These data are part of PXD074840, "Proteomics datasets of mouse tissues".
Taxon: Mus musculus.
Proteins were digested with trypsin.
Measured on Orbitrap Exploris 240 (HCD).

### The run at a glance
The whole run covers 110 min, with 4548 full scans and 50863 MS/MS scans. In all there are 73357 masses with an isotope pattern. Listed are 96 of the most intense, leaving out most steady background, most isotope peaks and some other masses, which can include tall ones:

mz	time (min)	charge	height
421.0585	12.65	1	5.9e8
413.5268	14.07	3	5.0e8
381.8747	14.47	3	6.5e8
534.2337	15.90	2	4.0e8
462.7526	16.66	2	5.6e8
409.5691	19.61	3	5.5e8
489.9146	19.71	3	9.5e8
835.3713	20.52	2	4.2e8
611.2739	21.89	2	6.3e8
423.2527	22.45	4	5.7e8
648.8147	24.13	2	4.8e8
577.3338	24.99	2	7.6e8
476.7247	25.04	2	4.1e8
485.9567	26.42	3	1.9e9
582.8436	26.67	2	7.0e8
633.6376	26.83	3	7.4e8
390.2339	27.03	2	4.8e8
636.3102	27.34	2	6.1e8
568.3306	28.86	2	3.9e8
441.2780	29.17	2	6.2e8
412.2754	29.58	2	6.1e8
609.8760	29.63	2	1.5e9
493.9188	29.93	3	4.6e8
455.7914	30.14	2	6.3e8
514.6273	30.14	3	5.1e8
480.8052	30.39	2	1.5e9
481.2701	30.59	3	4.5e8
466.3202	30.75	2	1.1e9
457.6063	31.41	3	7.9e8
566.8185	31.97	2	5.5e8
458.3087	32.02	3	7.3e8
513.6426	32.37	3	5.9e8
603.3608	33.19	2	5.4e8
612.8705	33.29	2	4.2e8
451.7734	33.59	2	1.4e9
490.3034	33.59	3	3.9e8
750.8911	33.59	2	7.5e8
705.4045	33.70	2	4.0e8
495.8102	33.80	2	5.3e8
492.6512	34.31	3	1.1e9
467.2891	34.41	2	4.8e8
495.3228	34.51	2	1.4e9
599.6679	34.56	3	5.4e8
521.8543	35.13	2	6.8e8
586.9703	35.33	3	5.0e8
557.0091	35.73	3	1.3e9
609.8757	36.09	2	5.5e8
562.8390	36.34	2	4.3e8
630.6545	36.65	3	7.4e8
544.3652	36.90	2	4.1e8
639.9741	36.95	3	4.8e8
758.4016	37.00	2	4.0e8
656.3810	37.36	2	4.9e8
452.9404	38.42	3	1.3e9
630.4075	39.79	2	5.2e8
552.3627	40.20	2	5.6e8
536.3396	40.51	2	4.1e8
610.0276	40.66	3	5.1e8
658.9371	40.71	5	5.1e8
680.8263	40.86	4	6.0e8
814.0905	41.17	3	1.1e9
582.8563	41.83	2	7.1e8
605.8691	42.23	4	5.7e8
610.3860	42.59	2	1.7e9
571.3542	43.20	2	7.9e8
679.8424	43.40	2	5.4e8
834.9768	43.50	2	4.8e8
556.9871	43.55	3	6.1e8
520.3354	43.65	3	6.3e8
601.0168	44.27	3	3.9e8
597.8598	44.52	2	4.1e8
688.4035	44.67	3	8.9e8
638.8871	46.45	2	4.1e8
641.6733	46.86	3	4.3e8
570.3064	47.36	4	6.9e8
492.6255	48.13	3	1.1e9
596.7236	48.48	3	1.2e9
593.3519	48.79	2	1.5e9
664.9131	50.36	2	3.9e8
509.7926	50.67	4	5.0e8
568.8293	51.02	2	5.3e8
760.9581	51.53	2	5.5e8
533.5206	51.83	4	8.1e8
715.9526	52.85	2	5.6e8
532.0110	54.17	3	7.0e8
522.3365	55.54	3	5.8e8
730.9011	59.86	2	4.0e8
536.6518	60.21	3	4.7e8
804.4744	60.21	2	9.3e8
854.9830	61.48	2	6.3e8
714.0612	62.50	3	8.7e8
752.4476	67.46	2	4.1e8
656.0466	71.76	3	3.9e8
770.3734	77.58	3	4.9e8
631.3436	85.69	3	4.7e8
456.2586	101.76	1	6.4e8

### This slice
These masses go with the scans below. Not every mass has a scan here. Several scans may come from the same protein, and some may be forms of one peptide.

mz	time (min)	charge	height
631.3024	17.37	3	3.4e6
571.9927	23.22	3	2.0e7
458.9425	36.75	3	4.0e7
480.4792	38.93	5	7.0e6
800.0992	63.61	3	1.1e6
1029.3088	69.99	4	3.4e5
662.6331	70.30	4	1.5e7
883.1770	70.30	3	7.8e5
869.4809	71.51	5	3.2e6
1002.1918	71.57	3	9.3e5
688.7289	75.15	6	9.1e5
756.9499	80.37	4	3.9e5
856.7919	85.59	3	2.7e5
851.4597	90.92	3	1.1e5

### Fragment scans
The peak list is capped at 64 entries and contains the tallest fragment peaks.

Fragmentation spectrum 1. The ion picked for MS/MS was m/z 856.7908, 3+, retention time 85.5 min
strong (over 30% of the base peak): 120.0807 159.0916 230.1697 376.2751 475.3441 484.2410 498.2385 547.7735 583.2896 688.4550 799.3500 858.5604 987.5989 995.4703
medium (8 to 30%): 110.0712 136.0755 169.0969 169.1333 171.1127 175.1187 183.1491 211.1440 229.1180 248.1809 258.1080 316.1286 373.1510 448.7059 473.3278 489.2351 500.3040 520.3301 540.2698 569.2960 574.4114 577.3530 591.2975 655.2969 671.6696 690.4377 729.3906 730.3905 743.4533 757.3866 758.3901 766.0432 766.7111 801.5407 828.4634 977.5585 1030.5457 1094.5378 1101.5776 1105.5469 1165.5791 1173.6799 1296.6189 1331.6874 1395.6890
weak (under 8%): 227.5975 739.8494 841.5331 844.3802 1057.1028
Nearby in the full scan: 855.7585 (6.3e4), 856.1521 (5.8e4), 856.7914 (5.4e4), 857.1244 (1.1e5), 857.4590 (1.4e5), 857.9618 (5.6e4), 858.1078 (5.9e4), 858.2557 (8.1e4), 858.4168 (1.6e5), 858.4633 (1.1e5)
Top hit: (tmt)-YM(ox)N(deam)SGPVVAMVWEGLNVVK(tmt)
Est. probability: 99%
Other possibilities: n/a
Peak annotations:
mz,ion
475.3441,y2
376.2751,y1
230.1697,whole tag
995.4703,b7
858.5604,y6
159.0916,immonium W
799.3500,b5
688.4550,y4
987.5989,y7
1165.5791,b9
1173.6799,y8
1094.5378,b8
574.4114,y3
1331.6874,b11-CH4SO
591.2975,b3-CH4SO
1296.6189,b10
136.0755,immonium Y
1395.6890,b11
1101.5776,b9-CH4SO
828.4634,y13-NH3^2
655.2969,b3
1030.5457,b8-CH4SO
316.1286,int WE
373.1510,int WEG
540.2698,b2
171.1127,int VA
801.5407,y5
841.5331,y6-NH3

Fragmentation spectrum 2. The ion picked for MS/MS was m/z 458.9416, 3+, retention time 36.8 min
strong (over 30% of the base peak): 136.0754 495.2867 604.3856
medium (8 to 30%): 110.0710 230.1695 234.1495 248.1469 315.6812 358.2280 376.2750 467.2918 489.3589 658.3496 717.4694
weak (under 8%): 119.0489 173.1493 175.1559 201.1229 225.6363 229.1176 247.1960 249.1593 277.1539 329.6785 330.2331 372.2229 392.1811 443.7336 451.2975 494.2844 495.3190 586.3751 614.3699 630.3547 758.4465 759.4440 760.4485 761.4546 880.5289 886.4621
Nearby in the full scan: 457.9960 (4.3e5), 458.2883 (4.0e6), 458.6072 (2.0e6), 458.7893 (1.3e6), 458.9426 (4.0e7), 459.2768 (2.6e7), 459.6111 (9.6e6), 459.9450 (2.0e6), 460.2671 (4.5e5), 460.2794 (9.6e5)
Top hit: (tmt)-QHYIDLK(tmt)
Est. probability: 99%
Other possibilities: n/a
Peak annotations:
mz,ion
136.0754,immonium Y
495.2867,b2
604.3856,y3
489.3589,y2
358.2280,b1
376.2750,y1
248.1469,b2^2
110.0710,immonium H
467.2918,a2
230.1695,whole tag
717.4694,y4
658.3496,b3
329.6785,b3^2
249.1593,int YI-CO
330.2331,a1
443.7336,b5^2
630.3547,a3
880.5289,y5
201.1229,int ID-CO
886.4621,b5
586.3751,y3-H2O
229.1176,int ID
277.1539,int YI
392.1811,int YID

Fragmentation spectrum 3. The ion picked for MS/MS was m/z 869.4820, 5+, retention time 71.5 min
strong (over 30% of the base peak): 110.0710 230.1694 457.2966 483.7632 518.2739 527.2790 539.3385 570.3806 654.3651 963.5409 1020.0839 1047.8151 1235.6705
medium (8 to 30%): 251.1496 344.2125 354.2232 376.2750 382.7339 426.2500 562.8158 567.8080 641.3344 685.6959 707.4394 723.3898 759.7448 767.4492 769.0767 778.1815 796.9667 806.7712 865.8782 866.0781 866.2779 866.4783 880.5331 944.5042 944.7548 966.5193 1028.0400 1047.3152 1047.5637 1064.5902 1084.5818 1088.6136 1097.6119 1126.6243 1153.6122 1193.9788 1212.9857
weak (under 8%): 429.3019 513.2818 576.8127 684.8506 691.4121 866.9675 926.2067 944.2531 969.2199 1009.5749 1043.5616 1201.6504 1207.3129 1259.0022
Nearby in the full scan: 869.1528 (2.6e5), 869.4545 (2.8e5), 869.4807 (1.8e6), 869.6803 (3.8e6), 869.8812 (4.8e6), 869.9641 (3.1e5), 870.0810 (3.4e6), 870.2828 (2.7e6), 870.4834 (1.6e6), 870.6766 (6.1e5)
Top hit: (tmt)-NIIHGSDSVESAEK(tmt)EIHLWFK(tmt)PEELIDYK(tmt)
Est. probability: 99%
Other possibilities: n/a
Peak annotations:
mz,ion
110.0710,immonium H
570.3806,b3
963.5409,y11^2
539.3385,y2
1235.6705,y8
483.7632,b7^2
518.2739,b8-H2O^2
457.2966,b2
230.1694,whole tag
1020.0839,y12^2
527.2790,b8^2
654.3651,y3
1064.5902,y20^3
685.6959,b15^3
769.0767,b17^3
354.2232,b4^2
1028.0400,b15^2
641.3344,b10^2
1084.5818,b16^2
567.8080,b9-H2O^2
1212.9857,y25^3
382.7339,b5^2
866.2779,p-NH3^5 isotope
866.0781,p-NH3^5
1088.6136,y13^2
707.4394,b4
767.4492,y4
376.2750,y1
796.9667,y9^2
806.7712,b18^3
723.3898,b16^3
1126.6243,y22^3
866.4783,p-NH3^5 2nd isotope
426.2500,b6^2
1097.6119,y21^3
344.2125,b1
1193.9788,y24^3
880.5331,y5
865.8782,p-H2O^5
251.1496,int IH
966.5193,b7
684.8506,b11^2
691.4121,int WFK(tmt)
429.3019,a2
1009.5749,y6
576.8127,b9^2

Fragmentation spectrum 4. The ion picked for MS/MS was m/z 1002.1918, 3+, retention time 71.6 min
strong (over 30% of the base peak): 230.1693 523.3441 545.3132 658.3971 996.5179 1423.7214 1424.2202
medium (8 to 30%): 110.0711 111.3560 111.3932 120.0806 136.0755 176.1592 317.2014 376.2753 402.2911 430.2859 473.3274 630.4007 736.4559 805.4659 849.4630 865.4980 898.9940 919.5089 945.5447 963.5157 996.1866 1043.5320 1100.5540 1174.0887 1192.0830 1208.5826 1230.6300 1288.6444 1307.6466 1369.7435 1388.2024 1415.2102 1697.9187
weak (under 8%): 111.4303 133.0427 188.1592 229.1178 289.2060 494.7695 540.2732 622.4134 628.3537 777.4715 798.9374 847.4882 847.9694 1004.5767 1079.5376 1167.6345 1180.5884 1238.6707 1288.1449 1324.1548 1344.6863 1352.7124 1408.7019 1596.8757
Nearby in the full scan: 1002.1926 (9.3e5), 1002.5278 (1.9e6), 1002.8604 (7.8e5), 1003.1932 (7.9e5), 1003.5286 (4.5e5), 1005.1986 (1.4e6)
Top hit: (tmt)-SLDLFNC(cam)EVTNLNAYRENVFK(tmt)
Est. probability: 99%
Other possibilities: n/a
Peak annotations:
mz,ion
545.3132,b3
230.1693,whole tag
658.3971,b4
523.3441,y2
996.5179,p-NH3^3
805.4659,b5
1230.6300,y18^2
376.2753,y1
317.2014,b1
919.5089,b6
1208.5826,b8
1174.0887,y17^2
120.0806,immonium F
898.9940,y13^2
1100.5540,y16^2
1288.6444,y19^2 isotope
865.4980,y5
430.2859,b2
1307.6466,b9
996.1866,p-H2O^3
1043.5320,y15^2
736.4559,y4
1697.9187,y12
963.5157,y14^2
402.2911,a2
630.4007,a4
1369.7435,y9
1192.0830,b18^2
136.0755,immonium Y
849.4630,y12^2
1079.5376,b7
1167.6345,y7-NH3
798.9374,y11^2
1288.1449,y19^2
1596.8757,y11
1352.7124,y9-NH3
622.4134,y3
1238.6707,y8-NH3
1004.5767,y6-NH3
847.4882,y5-H2O
289.2060,a1
1344.6863,y20^2
777.4715,a5
628.3537,y8^2
1408.7019,b10
1180.5884,a8
229.1178,int LD
133.0427,immonium C(cam)

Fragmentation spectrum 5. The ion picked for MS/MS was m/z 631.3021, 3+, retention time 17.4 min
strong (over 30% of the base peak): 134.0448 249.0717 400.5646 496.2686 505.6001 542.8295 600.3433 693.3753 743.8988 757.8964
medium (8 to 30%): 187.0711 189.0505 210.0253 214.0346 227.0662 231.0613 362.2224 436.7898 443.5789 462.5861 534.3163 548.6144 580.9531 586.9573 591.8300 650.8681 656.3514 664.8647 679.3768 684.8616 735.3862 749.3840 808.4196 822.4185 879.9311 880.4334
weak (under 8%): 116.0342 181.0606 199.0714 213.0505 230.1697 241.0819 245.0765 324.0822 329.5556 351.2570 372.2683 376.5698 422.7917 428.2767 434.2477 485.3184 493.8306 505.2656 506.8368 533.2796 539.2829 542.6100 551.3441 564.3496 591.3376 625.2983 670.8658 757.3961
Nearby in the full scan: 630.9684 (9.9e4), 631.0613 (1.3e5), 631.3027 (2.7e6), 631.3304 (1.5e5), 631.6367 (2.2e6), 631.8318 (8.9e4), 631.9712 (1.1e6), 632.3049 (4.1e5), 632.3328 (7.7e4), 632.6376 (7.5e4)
Top hit: (tmt)-K(tmt)REPDDEGEEDD
Est. probability: 99%
Other possibilities: n/a
Peak annotations:
mz,ion
600.3433,b6^2
757.8964,b9^2
134.0448,y1
693.3753,b8^2
542.8295,b5^2
249.0717,y2
664.8647,b7^2
822.4185,b10^2
591.8300,b6-NH3^2
436.7898,b3^2
880.4334,b11^2 isotope
684.8616,b8-NH3^2
227.0662,int DE-H2O
231.0613,y2-H2O
879.9311,b11^2
749.3840,b9-NH3^2
534.3163,b5-NH3^2
656.3514,b7-NH3^2
187.0711,int EG
372.2683,b2^2
116.0342,y1-H2O
245.0765,int DE
230.1697,whole tag
625.2983,p-H2O^3
428.2767,b3-NH3^2
591.3376,b6-H2O^2
485.3184,b4^2

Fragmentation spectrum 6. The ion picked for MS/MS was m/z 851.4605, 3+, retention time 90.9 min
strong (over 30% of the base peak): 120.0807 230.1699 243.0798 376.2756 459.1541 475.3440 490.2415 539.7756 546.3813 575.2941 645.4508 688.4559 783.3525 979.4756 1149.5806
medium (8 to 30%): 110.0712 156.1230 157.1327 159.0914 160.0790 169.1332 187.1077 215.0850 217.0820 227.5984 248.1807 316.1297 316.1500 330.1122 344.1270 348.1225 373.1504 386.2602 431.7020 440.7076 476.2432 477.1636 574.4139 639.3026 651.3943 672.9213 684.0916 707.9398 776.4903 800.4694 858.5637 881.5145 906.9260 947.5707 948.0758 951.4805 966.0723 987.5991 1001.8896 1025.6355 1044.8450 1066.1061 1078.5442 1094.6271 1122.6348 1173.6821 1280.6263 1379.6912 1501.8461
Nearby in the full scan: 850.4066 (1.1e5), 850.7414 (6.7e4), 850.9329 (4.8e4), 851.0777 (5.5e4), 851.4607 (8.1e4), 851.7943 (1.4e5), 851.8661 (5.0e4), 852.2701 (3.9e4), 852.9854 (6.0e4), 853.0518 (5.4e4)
Against scan 1, the neutral mass is about 15.99 Da lighter. The peaks in common include scan 1's y1, y2, y3, y4, y6, y7 and y8. Shifted by that mass: that scan's b3 to 639.3026, b5 to 783.3525, b7 to 979.4756, b8 to 1078.5442, b9 to 1149.5806.
Top hit: (tmt)-YMN(deam)SGPVVAMVWEGLNVVK(tmt)
Est. probability: 95%
Other possibilities: n/a
Peak annotations:
mz,ion
230.1699,whole tag
376.2756,y1
475.3440,y2
979.4756,b7
783.3525,b5
688.4559,y4
1149.5806,b9
159.0914,immonium W
858.5637,y6
1078.5442,b8
987.5991,y7
1280.6263,b10
639.3026,b3
1379.6912,b11
574.4139,y3
1173.6821,y8
951.4805,a7
373.1504,int WEG

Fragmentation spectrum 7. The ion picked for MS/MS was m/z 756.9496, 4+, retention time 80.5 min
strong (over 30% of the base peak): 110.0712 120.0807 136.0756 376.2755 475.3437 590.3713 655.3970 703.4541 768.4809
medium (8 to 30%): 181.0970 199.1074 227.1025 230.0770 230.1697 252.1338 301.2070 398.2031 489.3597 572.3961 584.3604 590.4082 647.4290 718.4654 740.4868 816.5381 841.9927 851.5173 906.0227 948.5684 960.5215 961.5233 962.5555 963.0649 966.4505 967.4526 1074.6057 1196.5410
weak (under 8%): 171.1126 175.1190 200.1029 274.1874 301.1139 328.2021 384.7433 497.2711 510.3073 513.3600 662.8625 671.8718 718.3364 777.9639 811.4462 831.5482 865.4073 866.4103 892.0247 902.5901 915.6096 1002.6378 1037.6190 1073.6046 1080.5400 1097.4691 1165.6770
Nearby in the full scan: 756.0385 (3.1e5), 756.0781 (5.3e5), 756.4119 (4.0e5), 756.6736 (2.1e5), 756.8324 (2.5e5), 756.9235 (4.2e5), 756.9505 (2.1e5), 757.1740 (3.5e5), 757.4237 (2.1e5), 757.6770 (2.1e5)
Top hit: (tmt)-LIQQFLTLRPDQQLHIFNTLK(tmt)
Est. probability: 90%
Other possibilities: n/a
Peak annotations:
mz,ion
376.2755,y1
120.0807,immonium F
110.0712,immonium H
230.1697,whole tag
572.3961,y3-H2O
906.0227,b13^2
963.0649,b14^2 isotope
851.5173,y5
489.3597,y2
590.4082,y3
962.5555,b14^2
841.9927,b12^2
777.9639,b11^2

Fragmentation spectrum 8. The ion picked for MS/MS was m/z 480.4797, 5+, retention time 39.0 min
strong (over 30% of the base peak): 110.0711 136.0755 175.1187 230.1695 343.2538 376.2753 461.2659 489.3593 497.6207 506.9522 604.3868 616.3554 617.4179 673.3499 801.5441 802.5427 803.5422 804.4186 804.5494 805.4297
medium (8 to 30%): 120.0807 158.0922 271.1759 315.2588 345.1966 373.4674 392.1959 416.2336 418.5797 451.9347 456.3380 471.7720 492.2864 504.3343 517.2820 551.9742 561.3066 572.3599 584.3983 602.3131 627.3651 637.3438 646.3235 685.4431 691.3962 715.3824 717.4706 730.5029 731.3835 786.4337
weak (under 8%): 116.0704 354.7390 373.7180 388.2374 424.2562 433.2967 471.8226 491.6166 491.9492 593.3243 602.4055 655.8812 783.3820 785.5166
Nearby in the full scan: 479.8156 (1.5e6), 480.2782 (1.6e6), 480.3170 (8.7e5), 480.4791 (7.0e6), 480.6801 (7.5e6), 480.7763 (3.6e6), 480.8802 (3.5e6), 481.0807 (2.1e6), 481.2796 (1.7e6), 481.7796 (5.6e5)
Compared with scan 2, this peptide measures about 1023.56 Da heavier. The peaks in common include that scan's y1, y2, y3 and y4.
Top hit: (tmt)-ASEEHLK(tmt)QHYIDLK(tmt)
Est. probability: 99%
Other possibilities: n/a
Peak annotations:
mz,ion
136.0755,immonium Y
110.0711,immonium H
230.1695,whole tag
376.2753,y1
604.3868,y3
506.9522,b9^3
489.3593,y2
461.2659,b8^3
646.3235,b4
418.5797,b7^3
691.3962,b8^2
392.1959,b5^2
627.3651,b7^2
517.2820,b3
717.4706,y4
561.3066,b10^3
637.3438,b12^3
388.2374,b2
783.3820,b5

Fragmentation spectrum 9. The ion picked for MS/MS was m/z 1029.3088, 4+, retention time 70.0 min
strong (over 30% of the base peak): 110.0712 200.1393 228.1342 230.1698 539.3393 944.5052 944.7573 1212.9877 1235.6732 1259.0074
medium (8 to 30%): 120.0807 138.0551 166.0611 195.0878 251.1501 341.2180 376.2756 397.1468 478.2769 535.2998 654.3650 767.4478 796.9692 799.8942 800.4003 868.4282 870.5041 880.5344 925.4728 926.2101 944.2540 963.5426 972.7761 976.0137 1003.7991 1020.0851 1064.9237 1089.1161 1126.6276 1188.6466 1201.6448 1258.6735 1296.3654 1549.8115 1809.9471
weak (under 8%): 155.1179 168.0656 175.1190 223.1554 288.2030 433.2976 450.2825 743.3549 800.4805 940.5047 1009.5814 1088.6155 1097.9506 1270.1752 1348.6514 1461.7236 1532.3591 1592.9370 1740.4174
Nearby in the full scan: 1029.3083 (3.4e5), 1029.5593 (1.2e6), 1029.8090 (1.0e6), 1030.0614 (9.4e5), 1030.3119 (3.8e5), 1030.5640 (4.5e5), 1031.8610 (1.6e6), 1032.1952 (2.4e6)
Against scan 3, the neutral mass is about 229.17 Da lighter. Shared peaks include that scan's y6, y8, y9^2, y11^2, y12^2, y13^2, y22^3 and y25^3. Shifted by that mass: scan 3's b2 to 228.1342, b3 to 341.2180, b4 to 478.2769.
Top hit: NIIHGSDSVESAEK(tmt)EIHLWFK(tmt)PEELIDYK(tmt)
Est. probability: 99%
Other possibilities: n/a
Peak annotations:
mz,ion
110.0712,immonium H
200.1393,a2
228.1342,b2
539.3393,y2
230.1698,whole tag
1235.6732,y8
944.7573,y26^4 2nd isotope
944.5052,y26^4 isotope
1212.9877,y25^3
1259.0074,y26^3 isotope
376.2756,y1
963.5426,y11^2
251.1501,int IH
654.3650,y3
1020.0851,y12^2
1089.1161,y13^2 isotope
1126.6276,y22^3
478.2769,b4
870.5041,y10^2
944.2540,y26^4
120.0807,immonium F
341.2180,b3
195.0878,int HG
1258.6735,y26^3
767.4478,y4
796.9692,y9^2
397.1468,int HGSD
535.2998,b5
1296.3654,y27^3
880.5344,y5
1088.6155,y13^2
223.1554,int IH-CO
450.2825,a4
1009.5814,y6
1592.9370,y9

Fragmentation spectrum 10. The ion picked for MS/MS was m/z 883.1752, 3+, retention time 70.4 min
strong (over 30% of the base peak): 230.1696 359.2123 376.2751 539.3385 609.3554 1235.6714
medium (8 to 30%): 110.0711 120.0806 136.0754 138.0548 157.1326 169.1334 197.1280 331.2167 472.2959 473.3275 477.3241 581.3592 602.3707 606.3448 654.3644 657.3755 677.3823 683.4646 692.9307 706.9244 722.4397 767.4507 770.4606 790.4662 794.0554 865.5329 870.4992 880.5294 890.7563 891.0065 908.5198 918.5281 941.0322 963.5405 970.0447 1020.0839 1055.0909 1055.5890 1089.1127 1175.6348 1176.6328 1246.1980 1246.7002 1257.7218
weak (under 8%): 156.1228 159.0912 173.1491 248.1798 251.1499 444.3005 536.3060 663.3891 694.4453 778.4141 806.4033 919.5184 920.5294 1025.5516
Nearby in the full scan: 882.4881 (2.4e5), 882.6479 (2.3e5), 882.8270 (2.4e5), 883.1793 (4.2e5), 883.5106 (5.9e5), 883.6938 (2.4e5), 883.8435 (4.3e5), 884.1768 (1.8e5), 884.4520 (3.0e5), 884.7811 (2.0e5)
Compared with scan 9, this peptide measures about 1466.70 Da lighter. The peaks in common include that scan's y2, y3, y4, y5, y8, y10^2, y11^2 and y12^2.
Top hit: (tmt)-EIHLWFK(tmt)PEELIDYK(tmt)
Est. probability: 99%
Other possibilities: n/a
Peak annotations:
mz,ion
230.1696,whole tag
539.3385,y2
1235.6714,y8
376.2751,y1
609.3554,b3
359.2123,b1
722.4397,b4
110.0711,immonium H
706.9244,b7^2
120.0806,immonium F
1055.5890,b6
472.2959,b2
654.3644,y3
136.0754,immonium Y
963.5405,y11^2
908.5198,b5
767.4507,y4
870.4992,y10^2
1055.0909,b13^2
880.5294,y5
1020.0839,y12^2
581.3592,a3
941.0322,b11^2
331.2167,a1
444.3005,a2
694.4453,a4
159.0912,immonium W
251.1499,int IH

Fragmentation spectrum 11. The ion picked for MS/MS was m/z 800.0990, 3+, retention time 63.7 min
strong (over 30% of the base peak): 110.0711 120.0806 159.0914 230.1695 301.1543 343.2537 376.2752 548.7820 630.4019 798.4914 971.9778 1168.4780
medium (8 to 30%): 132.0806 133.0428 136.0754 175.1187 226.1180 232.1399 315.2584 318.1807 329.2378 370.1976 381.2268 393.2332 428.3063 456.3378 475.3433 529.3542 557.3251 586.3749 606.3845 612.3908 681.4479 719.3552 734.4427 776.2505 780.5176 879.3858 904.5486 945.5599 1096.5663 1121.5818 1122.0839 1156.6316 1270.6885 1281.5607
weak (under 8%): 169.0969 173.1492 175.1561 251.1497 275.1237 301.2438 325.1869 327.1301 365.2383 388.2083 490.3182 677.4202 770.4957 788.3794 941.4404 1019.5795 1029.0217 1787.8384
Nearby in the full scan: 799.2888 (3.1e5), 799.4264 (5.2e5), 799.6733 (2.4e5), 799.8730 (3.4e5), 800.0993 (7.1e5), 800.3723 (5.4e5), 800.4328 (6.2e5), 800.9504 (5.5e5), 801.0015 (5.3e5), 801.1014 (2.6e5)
Top hit: (tmt)-LLPQVMYLDGYDRDNK(tmt)
Est. probability: 99%
Other possibilities: n/a
Peak annotations:
mz,ion
230.1695,whole tag
376.2752,y1
343.2537,b1
548.7820,y7^2
971.9778,y14^2
456.3378,b2
136.0754,immonium Y
315.2584,a1
681.4479,b4
381.2268,y4^2
1096.5663,y7
780.5176,b5
490.3182,y2
325.1869,int PQV

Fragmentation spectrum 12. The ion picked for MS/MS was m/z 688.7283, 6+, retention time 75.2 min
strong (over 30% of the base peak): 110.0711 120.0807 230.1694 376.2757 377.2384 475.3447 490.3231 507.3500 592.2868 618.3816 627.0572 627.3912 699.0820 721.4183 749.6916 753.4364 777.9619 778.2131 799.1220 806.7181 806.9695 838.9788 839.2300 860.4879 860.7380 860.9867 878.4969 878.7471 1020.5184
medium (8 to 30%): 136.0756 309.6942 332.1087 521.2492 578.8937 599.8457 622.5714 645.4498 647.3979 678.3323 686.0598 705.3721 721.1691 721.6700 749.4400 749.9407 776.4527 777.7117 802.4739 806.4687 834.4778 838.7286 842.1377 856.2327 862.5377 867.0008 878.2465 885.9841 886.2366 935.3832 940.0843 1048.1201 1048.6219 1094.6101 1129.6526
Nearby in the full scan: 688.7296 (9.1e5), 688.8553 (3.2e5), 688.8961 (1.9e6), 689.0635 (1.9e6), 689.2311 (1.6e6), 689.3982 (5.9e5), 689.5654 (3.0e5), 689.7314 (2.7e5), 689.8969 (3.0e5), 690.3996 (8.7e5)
Top hit: (tmt)-FLQASEDLLK(tmt)EHYTDLK(tmt)DRPFFTGLVK(tmt)
Est. probability: 99%
Other possibilities: n/a
Peak annotations:
mz,ion
490.3231,b2
618.3816,b3
110.0711,immonium H
376.2757,y1
230.1694,whole tag
753.4364,y15^3
377.2384,b1
120.0807,immonium F
475.3447,y2
627.3912,y12^3 isotope
1020.5184,b7
627.0572,y12^3
699.0820,y14^3
799.1220,y16^3
647.3979,y9^2
1048.6219,y14^2 isotope
136.0756,immonium Y
867.0008,b11^2
645.4498,y4
1129.6526,y15^2
1048.1201,y14^2
802.4739,b10^2
842.1377,y17^3
776.4527,b5
332.1087,int SED
940.0843,y12^2

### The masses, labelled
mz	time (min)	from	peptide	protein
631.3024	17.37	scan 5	(tmt)-K(tmt)REPDDEGEEDD	Anp32a
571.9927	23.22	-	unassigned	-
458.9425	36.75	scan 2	(tmt)-QHYIDLK(tmt)	Nme2
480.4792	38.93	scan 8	(tmt)-ASEEHLK(tmt)QHYIDLK(tmt)	Nme2
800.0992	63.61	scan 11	(tmt)-LLPQVMYLDGYDRDNK(tmt)	Anp32a
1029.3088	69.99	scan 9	NIIHGSDSVESAEK(tmt)EIHLWFK(tmt)PEELIDYK(tmt)	Nme2
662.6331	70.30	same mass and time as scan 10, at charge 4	(tmt)-EIHLWFK(tmt)PEELIDYK(tmt)	Nme2
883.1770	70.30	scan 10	(tmt)-EIHLWFK(tmt)PEELIDYK(tmt)	Nme2
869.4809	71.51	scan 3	(tmt)-NIIHGSDSVESAEK(tmt)EIHLWFK(tmt)PEELIDYK(tmt)	Nme2
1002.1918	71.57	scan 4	(tmt)-SLDLFNC(cam)EVTNLNAYRENVFK(tmt)	Anp32a
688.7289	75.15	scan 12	(tmt)-FLQASEDLLK(tmt)EHYTDLK(tmt)DRPFFTGLVK(tmt)	a variant or close relative of Nme2
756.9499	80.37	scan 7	(tmt)-LIQQFLTLRPDQQLHIFNTLK(tmt)	Cds2
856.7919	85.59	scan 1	(tmt)-YM(ox)N(deam)SGPVVAMVWEGLNVVK(tmt)	Nme2
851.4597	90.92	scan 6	(tmt)-YMN(deam)SGPVVAMVWEGLNVVK(tmt)	Nme2

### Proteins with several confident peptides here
- Scans 1, 2, 3, 6, 8, 9, 10 and 12: 6 peptides of Nucleoside diphosphate kinase B (Nme2, Q01768) or of its close relatives.
- Scans 4, 5 and 11: 3 peptides of Acidic leucine-rich nuclear phosphoprotein 32 family member A (Anp32a, O35381). These scans cover residues 117-153 and 236-247 of its 247 residues.